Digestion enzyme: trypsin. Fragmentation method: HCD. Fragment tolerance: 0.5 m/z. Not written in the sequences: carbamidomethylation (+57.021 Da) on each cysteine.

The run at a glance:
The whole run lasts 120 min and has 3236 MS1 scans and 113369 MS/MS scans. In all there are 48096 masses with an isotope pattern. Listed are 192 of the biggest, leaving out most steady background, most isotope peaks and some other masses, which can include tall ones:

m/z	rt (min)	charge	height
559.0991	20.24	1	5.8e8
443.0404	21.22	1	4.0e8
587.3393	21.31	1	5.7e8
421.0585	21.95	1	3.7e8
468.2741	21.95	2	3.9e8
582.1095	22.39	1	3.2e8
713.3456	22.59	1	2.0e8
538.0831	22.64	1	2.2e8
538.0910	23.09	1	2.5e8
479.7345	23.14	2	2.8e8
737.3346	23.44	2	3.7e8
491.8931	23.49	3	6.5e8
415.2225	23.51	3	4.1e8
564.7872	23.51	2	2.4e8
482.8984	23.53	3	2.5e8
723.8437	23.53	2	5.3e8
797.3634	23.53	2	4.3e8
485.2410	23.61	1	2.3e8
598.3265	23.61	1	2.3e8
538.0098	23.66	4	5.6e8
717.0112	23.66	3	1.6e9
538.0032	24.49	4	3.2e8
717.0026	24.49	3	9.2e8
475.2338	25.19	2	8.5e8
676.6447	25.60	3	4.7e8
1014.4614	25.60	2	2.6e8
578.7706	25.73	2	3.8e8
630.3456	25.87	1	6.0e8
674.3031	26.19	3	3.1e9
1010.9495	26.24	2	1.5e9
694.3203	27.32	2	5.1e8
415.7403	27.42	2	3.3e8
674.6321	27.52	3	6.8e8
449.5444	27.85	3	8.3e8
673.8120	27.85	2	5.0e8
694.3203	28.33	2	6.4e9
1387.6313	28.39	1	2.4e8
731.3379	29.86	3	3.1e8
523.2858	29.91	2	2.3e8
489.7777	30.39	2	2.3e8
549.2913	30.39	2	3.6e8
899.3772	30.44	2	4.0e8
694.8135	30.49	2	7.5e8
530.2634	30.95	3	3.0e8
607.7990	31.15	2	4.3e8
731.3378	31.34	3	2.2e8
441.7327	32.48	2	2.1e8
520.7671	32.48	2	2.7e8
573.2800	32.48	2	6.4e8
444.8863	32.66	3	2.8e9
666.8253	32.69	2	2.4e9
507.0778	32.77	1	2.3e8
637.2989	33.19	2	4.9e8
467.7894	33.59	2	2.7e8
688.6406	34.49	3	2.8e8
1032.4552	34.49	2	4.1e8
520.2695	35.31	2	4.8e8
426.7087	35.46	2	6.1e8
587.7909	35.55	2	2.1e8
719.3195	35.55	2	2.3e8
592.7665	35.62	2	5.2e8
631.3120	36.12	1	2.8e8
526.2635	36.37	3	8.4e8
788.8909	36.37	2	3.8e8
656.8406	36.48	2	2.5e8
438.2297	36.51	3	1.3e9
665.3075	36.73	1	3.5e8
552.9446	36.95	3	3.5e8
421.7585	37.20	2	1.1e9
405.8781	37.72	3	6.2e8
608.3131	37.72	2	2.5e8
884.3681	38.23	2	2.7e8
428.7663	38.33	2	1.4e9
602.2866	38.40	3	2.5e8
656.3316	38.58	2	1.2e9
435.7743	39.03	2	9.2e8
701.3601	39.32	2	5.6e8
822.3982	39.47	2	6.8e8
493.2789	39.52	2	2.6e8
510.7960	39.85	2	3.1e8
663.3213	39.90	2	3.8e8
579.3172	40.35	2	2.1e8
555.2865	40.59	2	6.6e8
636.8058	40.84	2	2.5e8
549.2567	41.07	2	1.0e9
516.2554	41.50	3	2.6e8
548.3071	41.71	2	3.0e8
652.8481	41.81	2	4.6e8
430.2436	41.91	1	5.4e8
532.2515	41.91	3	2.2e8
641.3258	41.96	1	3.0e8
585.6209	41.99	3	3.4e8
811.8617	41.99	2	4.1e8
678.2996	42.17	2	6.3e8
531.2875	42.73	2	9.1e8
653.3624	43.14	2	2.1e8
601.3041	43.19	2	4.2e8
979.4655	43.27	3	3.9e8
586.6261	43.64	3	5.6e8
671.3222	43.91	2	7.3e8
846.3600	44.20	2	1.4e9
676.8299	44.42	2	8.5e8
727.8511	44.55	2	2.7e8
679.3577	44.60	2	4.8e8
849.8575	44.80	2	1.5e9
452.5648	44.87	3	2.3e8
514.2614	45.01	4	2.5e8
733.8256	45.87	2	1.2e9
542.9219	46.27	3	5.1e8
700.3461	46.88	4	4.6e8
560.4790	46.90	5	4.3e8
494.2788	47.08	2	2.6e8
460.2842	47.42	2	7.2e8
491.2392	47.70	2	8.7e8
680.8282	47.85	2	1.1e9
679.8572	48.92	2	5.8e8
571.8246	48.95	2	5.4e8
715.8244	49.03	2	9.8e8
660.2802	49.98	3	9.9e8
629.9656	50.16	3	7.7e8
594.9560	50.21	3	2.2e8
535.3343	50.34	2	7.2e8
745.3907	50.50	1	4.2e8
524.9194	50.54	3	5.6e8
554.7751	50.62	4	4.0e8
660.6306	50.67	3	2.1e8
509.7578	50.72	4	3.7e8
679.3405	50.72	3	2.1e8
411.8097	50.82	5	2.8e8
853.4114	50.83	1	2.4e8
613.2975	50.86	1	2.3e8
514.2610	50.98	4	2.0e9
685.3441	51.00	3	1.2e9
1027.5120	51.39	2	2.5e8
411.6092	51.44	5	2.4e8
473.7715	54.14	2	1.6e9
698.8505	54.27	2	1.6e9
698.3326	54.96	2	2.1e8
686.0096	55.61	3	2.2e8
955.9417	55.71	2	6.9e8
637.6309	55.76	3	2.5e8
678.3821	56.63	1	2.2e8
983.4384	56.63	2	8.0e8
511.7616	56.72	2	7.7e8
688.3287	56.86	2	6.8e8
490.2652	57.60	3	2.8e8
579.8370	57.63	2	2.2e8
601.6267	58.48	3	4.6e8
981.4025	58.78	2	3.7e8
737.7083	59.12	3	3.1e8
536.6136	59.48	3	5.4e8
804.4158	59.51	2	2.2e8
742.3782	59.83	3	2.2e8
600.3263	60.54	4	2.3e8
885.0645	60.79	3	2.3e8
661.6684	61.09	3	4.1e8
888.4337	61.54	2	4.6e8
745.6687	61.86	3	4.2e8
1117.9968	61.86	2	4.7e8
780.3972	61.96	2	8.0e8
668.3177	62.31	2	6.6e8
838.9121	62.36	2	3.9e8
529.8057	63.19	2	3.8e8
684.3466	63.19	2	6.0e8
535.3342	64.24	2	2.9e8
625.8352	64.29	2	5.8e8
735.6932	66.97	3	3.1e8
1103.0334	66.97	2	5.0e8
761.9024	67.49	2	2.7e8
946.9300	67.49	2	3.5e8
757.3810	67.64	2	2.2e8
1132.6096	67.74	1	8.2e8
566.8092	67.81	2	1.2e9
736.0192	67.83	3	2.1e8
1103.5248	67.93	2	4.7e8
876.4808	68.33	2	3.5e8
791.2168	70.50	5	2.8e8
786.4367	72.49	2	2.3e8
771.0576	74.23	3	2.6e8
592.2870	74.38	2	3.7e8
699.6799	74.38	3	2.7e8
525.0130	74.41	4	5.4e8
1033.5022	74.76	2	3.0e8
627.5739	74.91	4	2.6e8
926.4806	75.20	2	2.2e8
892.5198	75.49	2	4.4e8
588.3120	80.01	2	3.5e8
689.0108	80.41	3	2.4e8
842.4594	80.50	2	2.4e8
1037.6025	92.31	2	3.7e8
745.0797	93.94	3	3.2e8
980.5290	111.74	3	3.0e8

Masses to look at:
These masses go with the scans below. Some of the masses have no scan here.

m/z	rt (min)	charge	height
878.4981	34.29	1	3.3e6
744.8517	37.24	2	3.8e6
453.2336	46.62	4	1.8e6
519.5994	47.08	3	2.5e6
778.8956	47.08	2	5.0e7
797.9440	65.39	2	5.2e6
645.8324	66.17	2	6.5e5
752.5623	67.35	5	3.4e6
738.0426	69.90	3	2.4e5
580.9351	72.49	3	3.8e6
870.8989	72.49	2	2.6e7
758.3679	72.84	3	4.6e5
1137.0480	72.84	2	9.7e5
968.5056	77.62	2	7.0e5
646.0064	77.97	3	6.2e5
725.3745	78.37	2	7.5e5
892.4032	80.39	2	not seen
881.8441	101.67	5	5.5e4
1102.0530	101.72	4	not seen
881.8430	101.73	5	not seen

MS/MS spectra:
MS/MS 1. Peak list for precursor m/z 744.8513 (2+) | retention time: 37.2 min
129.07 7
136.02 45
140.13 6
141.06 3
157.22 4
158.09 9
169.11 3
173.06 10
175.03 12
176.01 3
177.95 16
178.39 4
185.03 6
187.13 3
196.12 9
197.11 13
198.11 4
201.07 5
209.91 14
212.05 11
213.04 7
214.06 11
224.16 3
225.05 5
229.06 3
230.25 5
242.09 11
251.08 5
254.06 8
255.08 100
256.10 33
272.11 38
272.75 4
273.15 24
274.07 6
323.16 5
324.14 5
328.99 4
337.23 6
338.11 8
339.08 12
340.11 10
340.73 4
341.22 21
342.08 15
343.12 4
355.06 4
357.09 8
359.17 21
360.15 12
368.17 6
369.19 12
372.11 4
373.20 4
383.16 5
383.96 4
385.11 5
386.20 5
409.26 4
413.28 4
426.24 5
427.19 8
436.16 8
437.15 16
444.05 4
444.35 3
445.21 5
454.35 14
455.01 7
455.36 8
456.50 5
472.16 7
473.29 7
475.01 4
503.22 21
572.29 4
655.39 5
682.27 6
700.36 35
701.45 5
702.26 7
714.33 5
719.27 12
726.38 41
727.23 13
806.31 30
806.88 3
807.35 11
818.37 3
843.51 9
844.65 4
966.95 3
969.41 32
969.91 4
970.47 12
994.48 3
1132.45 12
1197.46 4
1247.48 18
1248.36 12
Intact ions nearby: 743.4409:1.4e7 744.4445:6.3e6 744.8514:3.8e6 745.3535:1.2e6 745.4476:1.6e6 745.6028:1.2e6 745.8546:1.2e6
Best hit: QLDYYSTDTQVR (confidence 0.99)
Fragment assignments:
m/z 175.03: y1+
m/z 274.07: y2+
m/z 503.22: y4+
m/z 719.27: y6+
m/z 806.31: y7+
m/z 969.41: y8+
m/z 1132.45: y9+
m/z 1247.48: y10+
m/z 242.09: b2+
m/z 357.09: b3+
m/z 158.09: y1-NH3+
m/z 385.11: y3-NH3+
m/z 702.26: y6-NH3+
m/z 224.16: b2-H2O+
m/z 225.05: b2-NH3+
m/z 339.08: b3-H2O+
m/z 1197.46: b10-H2O+
m/z 214.06: a2+
m/z 136.02: Y immonium
m/z 1248.36: y10+ isotope

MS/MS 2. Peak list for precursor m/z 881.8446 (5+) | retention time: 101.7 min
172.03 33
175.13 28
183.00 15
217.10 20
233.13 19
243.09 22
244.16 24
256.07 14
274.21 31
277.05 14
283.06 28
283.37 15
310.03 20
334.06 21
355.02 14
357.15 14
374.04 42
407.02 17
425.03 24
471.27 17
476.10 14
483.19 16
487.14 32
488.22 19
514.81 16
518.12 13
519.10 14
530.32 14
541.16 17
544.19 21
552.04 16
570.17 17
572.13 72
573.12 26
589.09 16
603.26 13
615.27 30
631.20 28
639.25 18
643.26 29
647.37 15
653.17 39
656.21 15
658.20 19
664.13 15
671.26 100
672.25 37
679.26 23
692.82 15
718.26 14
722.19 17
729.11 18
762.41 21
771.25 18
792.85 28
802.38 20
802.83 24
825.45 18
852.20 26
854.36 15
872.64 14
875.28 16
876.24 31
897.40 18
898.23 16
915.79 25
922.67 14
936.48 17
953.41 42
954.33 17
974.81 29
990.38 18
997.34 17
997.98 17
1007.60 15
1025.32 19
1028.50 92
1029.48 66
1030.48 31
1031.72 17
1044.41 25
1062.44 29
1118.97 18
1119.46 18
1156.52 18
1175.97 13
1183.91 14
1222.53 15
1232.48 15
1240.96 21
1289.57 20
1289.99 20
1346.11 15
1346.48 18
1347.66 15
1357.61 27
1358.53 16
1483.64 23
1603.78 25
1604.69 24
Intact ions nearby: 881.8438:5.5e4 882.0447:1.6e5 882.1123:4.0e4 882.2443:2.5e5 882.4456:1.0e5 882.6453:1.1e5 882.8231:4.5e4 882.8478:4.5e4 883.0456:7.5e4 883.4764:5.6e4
Best hit: HTDAFVPGQPFELQFLVLENEYQVFVNSKPICQFAHR (confidence 0.99)
Fragment assignments:
m/z 175.13: y1+
m/z 530.32: y4+
m/z 658.20: y5+
m/z 1028.50: y8+
m/z 514.81: y8++
m/z 1156.52: y9+
m/z 1357.61: y11+
m/z 1603.78: y13+
m/z 802.38: y13++
m/z 1118.97: y18++
m/z 1289.57: y21++
m/z 1346.48: y22++
m/z 1483.64: y24++
m/z 572.13: b5+
m/z 671.26: b6+
m/z 825.45: b8+
m/z 953.41: b9+
m/z 653.17: b6-H2O+
m/z 544.19: a5+
m/z 643.26: a6+
m/z 573.12: b5+ isotope
m/z 672.25: b6+ isotope
m/z 954.33: b9+ isotope
m/z 1029.48: y8+ isotope
m/z 1358.53: y11+ isotope

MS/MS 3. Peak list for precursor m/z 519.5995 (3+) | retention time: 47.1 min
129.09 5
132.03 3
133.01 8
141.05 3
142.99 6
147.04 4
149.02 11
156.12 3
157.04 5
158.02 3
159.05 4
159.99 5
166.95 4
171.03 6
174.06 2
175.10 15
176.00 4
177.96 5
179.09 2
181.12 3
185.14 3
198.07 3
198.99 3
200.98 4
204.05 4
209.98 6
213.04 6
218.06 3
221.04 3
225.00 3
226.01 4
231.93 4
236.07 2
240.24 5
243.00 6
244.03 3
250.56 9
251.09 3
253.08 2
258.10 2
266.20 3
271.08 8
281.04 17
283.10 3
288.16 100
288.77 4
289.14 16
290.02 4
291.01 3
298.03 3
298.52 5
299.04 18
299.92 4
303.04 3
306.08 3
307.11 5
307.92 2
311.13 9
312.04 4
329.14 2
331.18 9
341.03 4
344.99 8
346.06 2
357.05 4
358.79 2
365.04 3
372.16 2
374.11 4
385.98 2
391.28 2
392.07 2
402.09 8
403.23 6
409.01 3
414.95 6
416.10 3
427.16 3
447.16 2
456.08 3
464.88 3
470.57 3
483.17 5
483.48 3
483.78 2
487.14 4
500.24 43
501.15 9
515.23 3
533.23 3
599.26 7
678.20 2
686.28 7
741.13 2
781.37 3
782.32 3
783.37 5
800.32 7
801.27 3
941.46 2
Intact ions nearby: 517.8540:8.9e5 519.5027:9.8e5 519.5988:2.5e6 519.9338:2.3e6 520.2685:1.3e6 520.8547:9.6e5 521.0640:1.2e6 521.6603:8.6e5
Best hit: LGCALNQNSVPDIR (confidence 0.99)
Fragment assignments:
m/z 175.10: y1+
m/z 288.16: y2+
m/z 500.24: y4+
m/z 250.56: y4++
m/z 599.26: y5+
m/z 686.28: y6+
m/z 800.32: y7+
m/z 171.03: b2+
m/z 331.18: b3+
m/z 402.09: b4+
m/z 515.23: b5+
m/z 271.08: y2-NH3+
m/z 501.15: y4+ isotope
m/z 801.27: y7+ isotope

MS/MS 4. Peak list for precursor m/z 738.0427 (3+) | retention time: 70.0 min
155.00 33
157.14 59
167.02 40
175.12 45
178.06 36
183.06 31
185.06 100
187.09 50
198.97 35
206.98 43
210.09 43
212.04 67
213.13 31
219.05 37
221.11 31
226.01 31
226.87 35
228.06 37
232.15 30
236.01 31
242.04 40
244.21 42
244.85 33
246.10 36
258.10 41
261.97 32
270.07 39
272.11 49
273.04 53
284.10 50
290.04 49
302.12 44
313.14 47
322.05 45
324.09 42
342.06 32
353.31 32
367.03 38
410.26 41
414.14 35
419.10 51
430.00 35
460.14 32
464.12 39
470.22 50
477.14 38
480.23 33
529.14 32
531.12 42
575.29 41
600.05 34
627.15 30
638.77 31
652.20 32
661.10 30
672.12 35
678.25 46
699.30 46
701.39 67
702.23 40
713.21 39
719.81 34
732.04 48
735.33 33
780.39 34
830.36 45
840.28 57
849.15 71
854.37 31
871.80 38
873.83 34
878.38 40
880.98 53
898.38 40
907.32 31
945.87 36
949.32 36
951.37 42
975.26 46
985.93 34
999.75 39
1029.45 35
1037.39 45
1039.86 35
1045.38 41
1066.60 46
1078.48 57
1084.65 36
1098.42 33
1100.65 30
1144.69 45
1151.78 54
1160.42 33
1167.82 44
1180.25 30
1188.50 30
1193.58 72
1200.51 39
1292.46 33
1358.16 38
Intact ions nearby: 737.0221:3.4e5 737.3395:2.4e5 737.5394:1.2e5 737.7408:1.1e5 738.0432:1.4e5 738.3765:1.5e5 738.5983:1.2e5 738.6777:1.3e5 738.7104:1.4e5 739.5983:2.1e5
Best hit: not identified

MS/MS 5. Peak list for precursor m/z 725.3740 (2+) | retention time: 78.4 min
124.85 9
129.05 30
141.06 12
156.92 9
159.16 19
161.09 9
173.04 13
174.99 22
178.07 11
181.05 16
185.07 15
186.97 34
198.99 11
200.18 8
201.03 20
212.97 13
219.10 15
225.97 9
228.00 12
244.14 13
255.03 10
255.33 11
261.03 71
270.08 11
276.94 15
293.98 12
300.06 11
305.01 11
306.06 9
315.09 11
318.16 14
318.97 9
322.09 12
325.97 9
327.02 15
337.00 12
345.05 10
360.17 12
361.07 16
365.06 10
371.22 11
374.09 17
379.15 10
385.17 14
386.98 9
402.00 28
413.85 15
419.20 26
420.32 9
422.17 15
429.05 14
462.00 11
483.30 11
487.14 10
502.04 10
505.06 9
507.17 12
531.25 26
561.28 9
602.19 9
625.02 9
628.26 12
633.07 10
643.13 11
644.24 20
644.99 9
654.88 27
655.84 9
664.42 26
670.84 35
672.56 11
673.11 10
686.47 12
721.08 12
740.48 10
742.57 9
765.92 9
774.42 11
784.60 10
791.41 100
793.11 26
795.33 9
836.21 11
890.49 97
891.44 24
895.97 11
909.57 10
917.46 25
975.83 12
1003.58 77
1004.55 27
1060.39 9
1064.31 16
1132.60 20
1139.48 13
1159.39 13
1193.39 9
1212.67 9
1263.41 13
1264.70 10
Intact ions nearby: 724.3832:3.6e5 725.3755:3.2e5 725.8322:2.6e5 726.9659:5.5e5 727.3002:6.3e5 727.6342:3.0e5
Best hit: GEMEIVFLENLR (confidence 0.99)
Fragment assignments:
m/z 174.99: y1+
m/z 531.25: y4+
m/z 644.24: y5+
m/z 791.41: y6+
m/z 890.49: y7+
m/z 1003.58: y8+
m/z 1132.60: y9+
m/z 186.97: b2+
m/z 318.16: b3+
m/z 385.17: y3-NH3+
m/z 774.42: y6-NH3+
m/z 300.06: b3-H2O+
m/z 429.05: b4-H2O+
m/z 891.44: y7+ isotope
m/z 1004.55: y8+ isotope

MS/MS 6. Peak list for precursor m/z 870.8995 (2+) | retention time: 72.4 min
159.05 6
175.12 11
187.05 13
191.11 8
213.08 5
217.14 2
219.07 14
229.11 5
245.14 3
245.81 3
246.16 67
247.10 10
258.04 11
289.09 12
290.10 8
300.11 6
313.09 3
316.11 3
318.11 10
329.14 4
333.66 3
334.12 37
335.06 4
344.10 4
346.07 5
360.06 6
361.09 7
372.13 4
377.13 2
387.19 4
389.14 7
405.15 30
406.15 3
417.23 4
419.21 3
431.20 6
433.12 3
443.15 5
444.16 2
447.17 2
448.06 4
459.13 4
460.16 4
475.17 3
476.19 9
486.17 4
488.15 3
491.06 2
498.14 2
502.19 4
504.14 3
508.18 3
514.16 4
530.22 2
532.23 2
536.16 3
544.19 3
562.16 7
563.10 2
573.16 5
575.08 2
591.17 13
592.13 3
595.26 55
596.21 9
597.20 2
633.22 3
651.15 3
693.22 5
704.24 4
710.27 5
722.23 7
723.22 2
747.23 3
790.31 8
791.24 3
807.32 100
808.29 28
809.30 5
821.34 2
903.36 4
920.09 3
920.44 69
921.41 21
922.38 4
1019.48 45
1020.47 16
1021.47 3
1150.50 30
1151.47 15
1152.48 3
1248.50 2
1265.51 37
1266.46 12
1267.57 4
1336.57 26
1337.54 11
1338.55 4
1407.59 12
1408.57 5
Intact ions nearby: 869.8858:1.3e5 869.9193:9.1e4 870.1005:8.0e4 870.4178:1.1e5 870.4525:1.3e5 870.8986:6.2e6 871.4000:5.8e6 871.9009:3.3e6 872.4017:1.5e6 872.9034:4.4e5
Best hit: DAFAADMVLPDSFDAR (confidence 0.99)
Fragment assignments:
m/z 175.12: y1+
m/z 246.16: y2+
m/z 361.09: y3+
m/z 508.18: y4+
m/z 595.26: y5+
m/z 710.27: y6+
m/z 807.32: y7+
m/z 920.44: y8+
m/z 1019.48: y9+
m/z 1150.50: y10+
m/z 1265.51: y11+
m/z 633.22: y11++
m/z 1336.57: y12+
m/z 1407.59: y13+
m/z 187.05: b2+
m/z 334.12: b3+
m/z 405.15: b4+
m/z 476.19: b5+
m/z 591.17: b6+
m/z 722.23: b7+
m/z 821.34: b8+
m/z 229.11: y2-NH3+
m/z 344.10: y3-NH3+
m/z 693.22: y6-NH3+
m/z 790.31: y7-NH3+
m/z 903.36: y8-NH3+
m/z 1248.50: y11-NH3+
m/z 316.11: b3-H2O+
m/z 387.19: b4-H2O+
m/z 573.16: b6-H2O+
m/z 704.24: b7-H2O+
m/z 159.05: a2+
m/z 377.13: a4+
m/z 406.15: b4+ isotope
m/z 592.13: b6+ isotope
m/z 596.21: y5+ isotope
m/z 723.22: b7+ isotope
m/z 791.24: y7-NH3+ isotope
m/z 808.29: y7+ isotope
m/z 921.41: y8+ isotope
m/z 1020.47: y9+ isotope
m/z 1151.47: y10+ isotope
m/z 1266.46: y11+ isotope
m/z 1337.54: y12+ isotope
m/z 1408.57: y13+ isotope

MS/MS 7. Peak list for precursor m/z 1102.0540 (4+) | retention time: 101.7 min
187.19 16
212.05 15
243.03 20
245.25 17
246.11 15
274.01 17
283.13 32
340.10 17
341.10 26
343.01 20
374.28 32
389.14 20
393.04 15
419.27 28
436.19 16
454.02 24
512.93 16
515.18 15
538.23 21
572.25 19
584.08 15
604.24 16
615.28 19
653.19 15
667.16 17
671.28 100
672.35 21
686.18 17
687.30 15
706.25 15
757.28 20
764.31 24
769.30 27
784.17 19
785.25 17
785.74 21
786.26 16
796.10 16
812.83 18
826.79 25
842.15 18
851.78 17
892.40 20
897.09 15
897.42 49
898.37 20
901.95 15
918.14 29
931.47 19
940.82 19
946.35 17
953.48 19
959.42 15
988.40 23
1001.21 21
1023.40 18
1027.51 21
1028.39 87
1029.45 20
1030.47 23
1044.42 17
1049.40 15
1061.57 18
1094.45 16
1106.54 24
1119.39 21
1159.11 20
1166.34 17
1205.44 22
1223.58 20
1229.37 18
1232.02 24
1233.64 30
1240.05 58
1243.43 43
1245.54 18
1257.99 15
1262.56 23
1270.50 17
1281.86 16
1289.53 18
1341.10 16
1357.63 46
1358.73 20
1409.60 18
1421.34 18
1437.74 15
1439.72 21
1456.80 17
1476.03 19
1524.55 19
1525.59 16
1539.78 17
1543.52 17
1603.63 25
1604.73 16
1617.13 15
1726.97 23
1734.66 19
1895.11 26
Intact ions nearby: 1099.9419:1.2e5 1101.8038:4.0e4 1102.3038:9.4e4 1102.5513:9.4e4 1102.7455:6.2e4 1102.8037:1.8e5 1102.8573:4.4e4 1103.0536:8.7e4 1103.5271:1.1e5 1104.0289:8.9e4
The same neutral mass as scan 2, in a different charge state and at about the same time. Recurring here: scan 2's b5+, b6+, b9+, y8+, y11+, y13+ and y21++.
Best hit: HTDAFVPGQPFELQFLVLENEYQVFVNSKPICQFAHR (confidence 0.99)
Fragment assignments:
m/z 931.47: y7+
m/z 1028.39: y8+
m/z 1243.43: y10+
m/z 1357.63: y11+
m/z 1456.80: y12+
m/z 1603.63: y13+
m/z 1240.05: y20++
m/z 1289.53: y21++
m/z 1726.97: y28++
m/z 572.25: b5+
m/z 671.28: b6+
m/z 953.48: b9+
m/z 1524.55: b26++
m/z 1159.11: b30+++
m/z 653.19: b6-H2O+
m/z 1119.39: y27+++ or y18++
m/z 1439.72: b13+ or y12-NH3+
m/z 672.35: b6+ isotope
m/z 1029.45: y8+ isotope
m/z 1358.73: y11+ isotope

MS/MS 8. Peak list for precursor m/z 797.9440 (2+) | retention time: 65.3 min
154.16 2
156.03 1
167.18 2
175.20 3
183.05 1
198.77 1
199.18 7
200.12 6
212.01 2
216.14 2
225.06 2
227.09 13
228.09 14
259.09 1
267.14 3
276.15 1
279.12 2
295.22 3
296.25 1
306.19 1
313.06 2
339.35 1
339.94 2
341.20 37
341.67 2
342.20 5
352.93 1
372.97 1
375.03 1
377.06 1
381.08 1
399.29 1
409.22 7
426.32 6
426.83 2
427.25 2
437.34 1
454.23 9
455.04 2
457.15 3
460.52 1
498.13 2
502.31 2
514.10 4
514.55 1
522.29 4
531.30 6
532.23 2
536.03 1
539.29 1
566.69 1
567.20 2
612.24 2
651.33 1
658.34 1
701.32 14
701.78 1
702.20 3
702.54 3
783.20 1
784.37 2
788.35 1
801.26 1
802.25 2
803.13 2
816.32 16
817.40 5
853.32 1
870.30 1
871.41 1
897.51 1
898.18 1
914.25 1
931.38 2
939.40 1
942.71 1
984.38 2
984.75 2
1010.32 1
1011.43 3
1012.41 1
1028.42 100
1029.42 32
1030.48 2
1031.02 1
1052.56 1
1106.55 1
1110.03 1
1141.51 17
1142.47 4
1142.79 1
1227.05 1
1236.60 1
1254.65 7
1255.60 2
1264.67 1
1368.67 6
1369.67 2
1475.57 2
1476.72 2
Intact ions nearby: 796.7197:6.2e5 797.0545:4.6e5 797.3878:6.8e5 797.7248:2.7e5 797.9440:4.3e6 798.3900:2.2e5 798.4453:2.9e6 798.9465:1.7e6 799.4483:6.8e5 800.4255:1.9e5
Best hit: ILNLLPDDAVGPTTR (confidence 0.99)
Fragment assignments:
m/z 175.20: y1+
m/z 531.30: y5+
m/z 701.32: y7+
m/z 816.32: y8+
m/z 1028.42: y10+
m/z 1141.51: y11+
m/z 1254.65: y12+
m/z 1368.67: y13+
m/z 227.09: b2+
m/z 341.20: b3+
m/z 454.23: b4+
m/z 567.20: b5+
m/z 514.10: y5-NH3+
m/z 1011.43: y10-NH3+
m/z 199.18: a2+
m/z 313.06: a3+
m/z 426.32: a4+
m/z 455.04: b4+ isotope
m/z 532.23: y5+ isotope
m/z 817.40: y8+ isotope
m/z 1012.41: y10-NH3+ isotope
m/z 1029.42: y10+ isotope
m/z 1142.47: y11+ isotope
m/z 1255.60: y12+ isotope
m/z 1369.67: y13+ isotope

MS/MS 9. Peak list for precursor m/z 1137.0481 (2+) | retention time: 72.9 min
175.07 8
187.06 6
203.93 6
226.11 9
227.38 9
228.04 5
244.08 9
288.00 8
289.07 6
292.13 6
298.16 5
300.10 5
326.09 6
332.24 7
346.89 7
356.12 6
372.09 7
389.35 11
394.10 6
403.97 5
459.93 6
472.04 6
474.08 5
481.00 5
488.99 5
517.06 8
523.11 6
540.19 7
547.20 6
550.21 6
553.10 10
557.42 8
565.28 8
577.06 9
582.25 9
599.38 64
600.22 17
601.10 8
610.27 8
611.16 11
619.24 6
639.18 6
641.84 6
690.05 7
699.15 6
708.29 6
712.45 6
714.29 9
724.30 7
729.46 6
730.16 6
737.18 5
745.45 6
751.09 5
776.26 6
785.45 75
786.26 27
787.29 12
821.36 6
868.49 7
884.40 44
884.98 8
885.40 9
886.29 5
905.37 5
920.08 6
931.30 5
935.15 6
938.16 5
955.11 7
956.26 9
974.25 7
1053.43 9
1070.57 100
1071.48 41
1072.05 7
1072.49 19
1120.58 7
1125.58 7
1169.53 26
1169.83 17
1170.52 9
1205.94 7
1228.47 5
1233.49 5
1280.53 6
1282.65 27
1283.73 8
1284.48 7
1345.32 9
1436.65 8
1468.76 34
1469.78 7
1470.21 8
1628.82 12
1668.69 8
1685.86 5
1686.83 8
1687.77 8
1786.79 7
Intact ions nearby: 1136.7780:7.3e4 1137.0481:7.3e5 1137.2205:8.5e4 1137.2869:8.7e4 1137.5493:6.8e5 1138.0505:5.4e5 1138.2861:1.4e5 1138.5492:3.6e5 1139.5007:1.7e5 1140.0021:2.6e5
Best hit: NEEGGTGCGELVWVGEPITLR (confidence 0.99)
Fragment assignments:
m/z 175.07: y1+
m/z 288.00: y2+
m/z 389.35: y3+
m/z 599.38: y5+
m/z 785.45: y7+
m/z 884.40: y8+
m/z 1070.57: y9+
m/z 1169.53: y10+
m/z 1282.65: y11+
m/z 641.84: y11++
m/z 1468.76: y13+
m/z 1628.82: y14+
m/z 1685.86: y15+
m/z 244.08: b2+
m/z 582.25: y5-NH3+
m/z 884.98: y16-H2O++
m/z 226.11: b2-H2O+
m/z 356.12: b3-NH3+
m/z 974.25: b10-NH3+
m/z 600.22: y5+ isotope
m/z 786.26: y7+ isotope
m/z 1071.48: y9+ isotope
m/z 1283.73: y11+ isotope
m/z 1469.78: y13+ isotope

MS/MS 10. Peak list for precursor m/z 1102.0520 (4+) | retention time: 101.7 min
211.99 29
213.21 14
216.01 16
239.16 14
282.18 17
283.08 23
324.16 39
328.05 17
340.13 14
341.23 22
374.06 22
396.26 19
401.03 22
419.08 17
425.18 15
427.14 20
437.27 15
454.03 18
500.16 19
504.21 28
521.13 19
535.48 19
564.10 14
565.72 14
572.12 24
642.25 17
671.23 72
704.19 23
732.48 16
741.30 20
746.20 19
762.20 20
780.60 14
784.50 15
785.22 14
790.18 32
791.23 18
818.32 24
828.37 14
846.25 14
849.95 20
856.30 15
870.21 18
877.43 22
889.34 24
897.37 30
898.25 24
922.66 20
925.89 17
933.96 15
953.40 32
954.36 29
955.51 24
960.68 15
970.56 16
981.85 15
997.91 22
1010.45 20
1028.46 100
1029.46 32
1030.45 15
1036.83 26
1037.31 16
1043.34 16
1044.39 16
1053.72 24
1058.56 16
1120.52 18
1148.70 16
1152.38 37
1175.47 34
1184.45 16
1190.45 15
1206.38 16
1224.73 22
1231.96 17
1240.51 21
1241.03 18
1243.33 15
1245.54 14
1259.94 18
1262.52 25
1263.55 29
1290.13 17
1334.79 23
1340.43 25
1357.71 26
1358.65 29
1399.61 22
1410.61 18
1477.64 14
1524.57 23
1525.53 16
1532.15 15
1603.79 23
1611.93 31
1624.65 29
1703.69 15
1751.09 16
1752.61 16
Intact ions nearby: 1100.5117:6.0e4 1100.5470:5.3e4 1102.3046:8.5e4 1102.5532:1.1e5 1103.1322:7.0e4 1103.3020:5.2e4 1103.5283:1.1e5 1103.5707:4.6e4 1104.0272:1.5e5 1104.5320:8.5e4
Same neutral mass as scan 2, in a different charge state and at about the same time. Shared peaks include scan 2's b5+, b6+, b9+, y8+, y11+ and y13+.
Best hit: HTDAFVPGQPFELQFLVLENEYQVFVNSKPICQFAHR (confidence 0.90)
Fragment assignments:
m/z 818.32: y6+
m/z 1028.46: y8+
m/z 1357.71: y11+
m/z 1603.79: y13+
m/z 1290.13: y21++
m/z 239.16: b2+
m/z 425.18: b4+
m/z 572.12: b5+
m/z 671.23: b6+
m/z 953.40: b9+
m/z 784.50: b14++
m/z 1010.45: y8-H2O+
m/z 1029.46: y8+ isotope

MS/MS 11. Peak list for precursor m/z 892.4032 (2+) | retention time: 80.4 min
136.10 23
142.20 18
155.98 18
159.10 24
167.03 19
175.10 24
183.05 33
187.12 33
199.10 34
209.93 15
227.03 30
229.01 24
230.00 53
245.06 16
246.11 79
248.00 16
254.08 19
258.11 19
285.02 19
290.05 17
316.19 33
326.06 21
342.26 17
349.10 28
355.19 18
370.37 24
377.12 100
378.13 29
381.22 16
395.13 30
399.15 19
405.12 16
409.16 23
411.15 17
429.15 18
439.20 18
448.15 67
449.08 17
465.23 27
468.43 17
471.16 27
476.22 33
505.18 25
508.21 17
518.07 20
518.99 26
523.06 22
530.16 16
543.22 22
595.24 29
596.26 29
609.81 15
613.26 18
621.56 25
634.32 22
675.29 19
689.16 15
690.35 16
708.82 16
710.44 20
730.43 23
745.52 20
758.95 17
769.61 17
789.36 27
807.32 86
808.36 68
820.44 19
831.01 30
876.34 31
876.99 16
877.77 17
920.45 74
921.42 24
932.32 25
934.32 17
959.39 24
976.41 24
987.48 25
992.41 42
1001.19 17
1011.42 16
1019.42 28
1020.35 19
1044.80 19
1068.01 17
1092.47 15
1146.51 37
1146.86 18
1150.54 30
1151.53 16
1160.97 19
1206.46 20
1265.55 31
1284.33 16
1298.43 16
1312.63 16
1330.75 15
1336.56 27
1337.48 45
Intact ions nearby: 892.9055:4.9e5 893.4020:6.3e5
Relative to scan 6, this peptide measures about 43.01 Da heavier. Recurring here: that scan's y4+, y5+, y7+, y8+, y9+, y10+, y11+ and y12+. Shifted by that mass: scan 6's b2+ to 230.00, b3+ to 377.12, b4+ to 448.15, b6+ to 634.32.
Best hit: (+43.01)-DAFAADMVLPDSFDAR (confidence 0.90)
Fragment assignments:
m/z 175.10: y1+
m/z 246.11: y2+
m/z 508.21: y4+
m/z 595.24: y5+
m/z 807.32: y7+
m/z 920.45: y8+
m/z 1019.42: y9+
m/z 1150.54: y10+
m/z 1265.55: y11+
m/z 1336.56: y12+
m/z 159.10: b1+
m/z 230.00: b2+
m/z 377.12: b3+
m/z 448.15: b4+
m/z 634.32: b6+
m/z 789.36: y7-H2O+
m/z 959.39: b9-H2O+
m/z 349.10: a3+
m/z 378.13: b3+ isotope
m/z 449.08: b4+ isotope
m/z 921.42: y8+ isotope
m/z 1020.35: y9+ isotope
m/z 1151.53: y10+ isotope

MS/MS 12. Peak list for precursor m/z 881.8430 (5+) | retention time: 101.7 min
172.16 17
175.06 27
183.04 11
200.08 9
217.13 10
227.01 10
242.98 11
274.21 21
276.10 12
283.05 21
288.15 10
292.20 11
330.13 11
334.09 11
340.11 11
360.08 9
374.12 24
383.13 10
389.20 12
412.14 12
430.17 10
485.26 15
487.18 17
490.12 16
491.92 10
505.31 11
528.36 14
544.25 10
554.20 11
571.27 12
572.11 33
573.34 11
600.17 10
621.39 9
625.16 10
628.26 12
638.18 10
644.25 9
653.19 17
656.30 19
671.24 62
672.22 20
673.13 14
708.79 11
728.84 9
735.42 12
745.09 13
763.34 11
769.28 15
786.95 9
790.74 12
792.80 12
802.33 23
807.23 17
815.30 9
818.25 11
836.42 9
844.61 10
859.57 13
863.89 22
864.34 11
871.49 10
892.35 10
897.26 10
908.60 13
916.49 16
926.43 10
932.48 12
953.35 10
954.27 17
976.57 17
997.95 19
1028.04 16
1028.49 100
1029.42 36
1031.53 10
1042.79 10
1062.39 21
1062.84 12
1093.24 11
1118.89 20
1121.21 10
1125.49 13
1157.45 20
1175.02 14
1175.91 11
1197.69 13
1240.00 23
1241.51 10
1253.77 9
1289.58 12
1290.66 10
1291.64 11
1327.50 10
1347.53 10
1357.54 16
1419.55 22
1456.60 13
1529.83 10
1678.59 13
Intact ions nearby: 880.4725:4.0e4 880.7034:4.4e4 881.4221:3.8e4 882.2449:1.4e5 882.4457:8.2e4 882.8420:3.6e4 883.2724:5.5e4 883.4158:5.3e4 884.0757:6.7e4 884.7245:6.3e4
Same neutral mass as scan 10, in a different charge state and at about the same time. Recurring here: that scan's b5+, b6+, b9+, y6+, y8+ and y11+.
Best hit: HTDAFVPGQPFELQFLVLENEYQVFVNSKPICQFAHR (confidence 0.99)
Fragment assignments:
m/z 175.06: y1+
m/z 383.13: y3+
m/z 818.25: y6+
m/z 1028.49: y8+
m/z 1357.54: y11+
m/z 1456.60: y12+
m/z 1289.58: y21++
m/z 1419.55: y23++
m/z 1678.59: y27++
m/z 572.11: b5+
m/z 671.24: b6+
m/z 953.35: b9+
m/z 554.20: b5-H2O+
m/z 653.19: b6-H2O+
m/z 807.23: b8-H2O+
m/z 1197.69: b11+ or b21-H2O++
m/z 672.22: b6+ isotope
m/z 1029.42: y8+ isotope

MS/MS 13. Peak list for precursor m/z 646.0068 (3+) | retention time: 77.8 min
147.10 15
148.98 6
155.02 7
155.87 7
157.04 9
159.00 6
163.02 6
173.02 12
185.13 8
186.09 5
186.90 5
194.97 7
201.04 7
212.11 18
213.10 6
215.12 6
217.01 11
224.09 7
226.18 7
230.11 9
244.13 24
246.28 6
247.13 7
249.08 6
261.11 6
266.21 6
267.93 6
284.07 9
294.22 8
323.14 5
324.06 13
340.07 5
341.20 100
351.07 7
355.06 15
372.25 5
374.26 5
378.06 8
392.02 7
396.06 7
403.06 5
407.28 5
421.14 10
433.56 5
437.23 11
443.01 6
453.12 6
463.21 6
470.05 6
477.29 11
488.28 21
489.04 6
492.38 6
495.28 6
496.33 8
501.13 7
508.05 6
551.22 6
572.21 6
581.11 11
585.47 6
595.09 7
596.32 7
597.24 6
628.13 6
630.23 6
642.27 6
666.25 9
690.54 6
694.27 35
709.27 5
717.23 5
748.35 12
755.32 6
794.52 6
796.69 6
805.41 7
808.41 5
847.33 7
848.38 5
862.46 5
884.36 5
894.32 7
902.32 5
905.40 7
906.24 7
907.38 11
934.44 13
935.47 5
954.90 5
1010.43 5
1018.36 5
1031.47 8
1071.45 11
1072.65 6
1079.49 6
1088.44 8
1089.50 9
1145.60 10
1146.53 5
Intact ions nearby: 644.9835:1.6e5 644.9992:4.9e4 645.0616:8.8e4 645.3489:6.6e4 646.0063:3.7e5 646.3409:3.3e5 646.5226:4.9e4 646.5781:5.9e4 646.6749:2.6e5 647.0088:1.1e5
Best hit: CPPPELPGGPSVFIFPPK (confidence 0.99)
Fragment assignments:
m/z 147.10: y1+
m/z 244.13: y2+
m/z 341.20: y3+
m/z 488.28: y4+
m/z 748.35: y6+
m/z 934.44: y8+
m/z 1031.47: y9+
m/z 1145.60: y11+
m/z 355.06: b3+
m/z 581.11: b5+
m/z 694.27: b6+
m/z 905.40: b9+
m/z 1089.50: b11+
m/z 323.14: y3-H2O+
m/z 324.06: y3-NH3+
m/z 230.11: a2+
m/z 666.25: a6+
m/z 1071.45: b11-H2O+ or y10-NH3+
m/z 935.47: y8+ isotope
m/z 1146.53: y11+ isotope

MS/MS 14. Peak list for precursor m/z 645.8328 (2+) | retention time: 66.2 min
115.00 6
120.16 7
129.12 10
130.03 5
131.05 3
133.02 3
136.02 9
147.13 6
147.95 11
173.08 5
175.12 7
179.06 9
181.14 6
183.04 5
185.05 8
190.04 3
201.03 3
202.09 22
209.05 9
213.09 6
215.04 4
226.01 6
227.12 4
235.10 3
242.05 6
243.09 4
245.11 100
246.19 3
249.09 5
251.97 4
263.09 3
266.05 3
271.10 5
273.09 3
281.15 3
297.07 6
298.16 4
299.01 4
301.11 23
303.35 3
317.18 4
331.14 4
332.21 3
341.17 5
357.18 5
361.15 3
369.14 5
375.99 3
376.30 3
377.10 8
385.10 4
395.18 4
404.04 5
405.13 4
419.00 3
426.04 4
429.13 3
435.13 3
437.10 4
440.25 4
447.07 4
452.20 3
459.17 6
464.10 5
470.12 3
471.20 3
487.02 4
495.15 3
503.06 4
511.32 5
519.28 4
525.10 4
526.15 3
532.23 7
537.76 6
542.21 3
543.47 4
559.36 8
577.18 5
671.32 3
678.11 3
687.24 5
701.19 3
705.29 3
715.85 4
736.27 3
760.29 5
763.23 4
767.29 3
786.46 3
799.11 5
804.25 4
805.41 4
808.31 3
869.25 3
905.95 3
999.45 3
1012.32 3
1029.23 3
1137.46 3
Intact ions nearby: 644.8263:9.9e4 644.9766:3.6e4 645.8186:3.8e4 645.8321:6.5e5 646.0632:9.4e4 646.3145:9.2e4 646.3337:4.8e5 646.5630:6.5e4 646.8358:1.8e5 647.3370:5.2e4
Best hit: SNVYLQVLEPE (confidence 0.99)
Fragment assignments:
m/z 147.95: y1+
m/z 245.11: y2+
m/z 202.09: b2+
m/z 301.11: b3+
m/z 464.10: b4+
m/z 577.18: b5+
m/z 705.29: b6+
m/z 185.05: b2-NH3+
m/z 447.07: b4-NH3+
m/z 559.36: b5-H2O+
m/z 786.46: b7-H2O+
m/z 273.09: a3+
m/z 136.02: Y immonium

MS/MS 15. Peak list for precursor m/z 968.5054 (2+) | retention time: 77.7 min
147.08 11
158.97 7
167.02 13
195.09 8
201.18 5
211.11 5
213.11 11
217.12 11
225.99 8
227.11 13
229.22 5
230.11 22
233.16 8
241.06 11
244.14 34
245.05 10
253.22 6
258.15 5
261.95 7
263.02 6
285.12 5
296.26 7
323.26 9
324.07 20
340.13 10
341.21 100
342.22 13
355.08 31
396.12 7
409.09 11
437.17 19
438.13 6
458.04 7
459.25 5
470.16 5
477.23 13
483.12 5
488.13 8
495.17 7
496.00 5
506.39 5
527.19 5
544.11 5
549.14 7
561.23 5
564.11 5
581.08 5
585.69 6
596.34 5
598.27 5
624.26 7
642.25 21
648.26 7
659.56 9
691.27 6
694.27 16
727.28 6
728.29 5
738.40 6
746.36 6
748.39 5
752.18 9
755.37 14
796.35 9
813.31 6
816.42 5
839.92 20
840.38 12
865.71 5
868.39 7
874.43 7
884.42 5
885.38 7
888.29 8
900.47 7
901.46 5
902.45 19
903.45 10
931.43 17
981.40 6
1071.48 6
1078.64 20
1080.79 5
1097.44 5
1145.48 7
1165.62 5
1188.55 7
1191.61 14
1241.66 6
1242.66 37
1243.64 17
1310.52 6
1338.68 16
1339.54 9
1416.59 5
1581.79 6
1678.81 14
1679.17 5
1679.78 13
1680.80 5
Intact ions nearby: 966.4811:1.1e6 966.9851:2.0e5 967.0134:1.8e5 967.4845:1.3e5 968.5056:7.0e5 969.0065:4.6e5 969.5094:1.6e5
The same neutral mass as scan 13, in a different charge state and at about the same time. The peaks in common include that scan's b3+, b5+, b6+, y1+, y2+, y3+, y4+ and y6+.
Best hit: CPPPELPGGPSVFIFPPK (confidence 0.99)
Fragment assignments:
m/z 147.08: y1+
m/z 244.14: y2+
m/z 341.21: y3+
m/z 488.13: y4+
m/z 748.39: y6+
m/z 1242.66: y12+
m/z 1581.79: y15+
m/z 1678.81: y16+
m/z 839.92: y16++
m/z 258.15: b2+
m/z 355.08: b3+
m/z 581.08: b5+
m/z 694.27: b6+
m/z 1188.55: b12+
m/z 227.11: y2-NH3+
m/z 323.26: y3-H2O+
m/z 324.07: y3-NH3+
m/z 470.16: y4-H2O+
m/z 1338.68: y13-NH3+
m/z 241.06: b2-NH3+
m/z 230.11: a2+
m/z 1243.64: y12+ isotope
m/z 1339.54: y13-NH3+ isotope

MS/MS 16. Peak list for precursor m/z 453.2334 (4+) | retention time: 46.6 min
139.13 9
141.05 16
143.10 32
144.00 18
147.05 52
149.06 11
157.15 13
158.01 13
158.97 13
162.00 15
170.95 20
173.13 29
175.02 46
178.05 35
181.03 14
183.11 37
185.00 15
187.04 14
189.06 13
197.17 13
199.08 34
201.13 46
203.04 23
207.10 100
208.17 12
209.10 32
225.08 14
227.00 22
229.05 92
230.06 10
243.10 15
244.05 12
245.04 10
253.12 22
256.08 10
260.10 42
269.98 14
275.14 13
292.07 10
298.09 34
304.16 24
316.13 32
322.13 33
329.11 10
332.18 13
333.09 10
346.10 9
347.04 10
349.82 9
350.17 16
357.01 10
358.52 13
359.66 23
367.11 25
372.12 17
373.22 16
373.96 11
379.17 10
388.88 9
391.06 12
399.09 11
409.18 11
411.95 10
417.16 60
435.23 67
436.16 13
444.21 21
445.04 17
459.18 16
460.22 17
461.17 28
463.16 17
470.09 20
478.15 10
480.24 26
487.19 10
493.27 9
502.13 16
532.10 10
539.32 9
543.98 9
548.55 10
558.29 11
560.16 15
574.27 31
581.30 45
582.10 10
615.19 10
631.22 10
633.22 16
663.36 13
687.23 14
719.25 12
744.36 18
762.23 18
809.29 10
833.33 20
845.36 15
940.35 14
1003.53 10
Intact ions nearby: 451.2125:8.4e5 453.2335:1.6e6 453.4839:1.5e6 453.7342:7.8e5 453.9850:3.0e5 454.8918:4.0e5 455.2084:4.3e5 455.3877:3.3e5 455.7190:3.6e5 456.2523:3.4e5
Best hit: LDSFQDTGIDHHALLK (confidence 0.99)
Fragment assignments:
m/z 147.05: y1+
m/z 260.10: y2+
m/z 373.22: y3+
m/z 444.21: y4+
m/z 581.30: y5+
m/z 833.33: y7+
m/z 417.16: y7++
m/z 1003.53: y9+
m/z 229.05: b2+
m/z 316.13: b3+
m/z 463.16: b4+
m/z 615.19: b11++
m/z 719.25: b13++
m/z 243.10: y2-NH3+
m/z 298.09: b3-H2O+
m/z 201.13: a2+
m/z 582.10: y5+ isotope

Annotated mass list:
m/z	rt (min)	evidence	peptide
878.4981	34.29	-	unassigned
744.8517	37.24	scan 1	QLDYYSTDTQVR
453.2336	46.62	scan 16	LDSFQDTGIDHHALLK
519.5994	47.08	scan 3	LGCALNQNSVPDIR
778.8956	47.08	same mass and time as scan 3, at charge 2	LGCALNQNSVPDIR
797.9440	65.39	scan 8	ILNLLPDDAVGPTTR
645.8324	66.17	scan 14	SNVYLQVLEPE
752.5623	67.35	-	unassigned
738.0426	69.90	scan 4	unassigned
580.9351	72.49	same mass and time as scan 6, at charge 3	DAFAADMVLPDSFDAR
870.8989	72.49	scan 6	DAFAADMVLPDSFDAR
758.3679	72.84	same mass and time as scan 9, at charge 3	NEEGGTGCGELVWVGEPITLR
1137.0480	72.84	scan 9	NEEGGTGCGELVWVGEPITLR
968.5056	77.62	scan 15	CPPPELPGGPSVFIFPPK
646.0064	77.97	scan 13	CPPPELPGGPSVFIFPPK
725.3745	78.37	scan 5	GEMEIVFLENLR
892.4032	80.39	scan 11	(+43.01)-DAFAADMVLPDSFDAR
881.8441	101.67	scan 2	HTDAFVPGQPFELQFLVLENEYQVFVNSKPICQFAHR
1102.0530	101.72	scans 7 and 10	HTDAFVPGQPFELQFLVLENEYQVFVNSKPICQFAHR
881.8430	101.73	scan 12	HTDAFVPGQPFELQFLVLENEYQVFVNSKPICQFAHR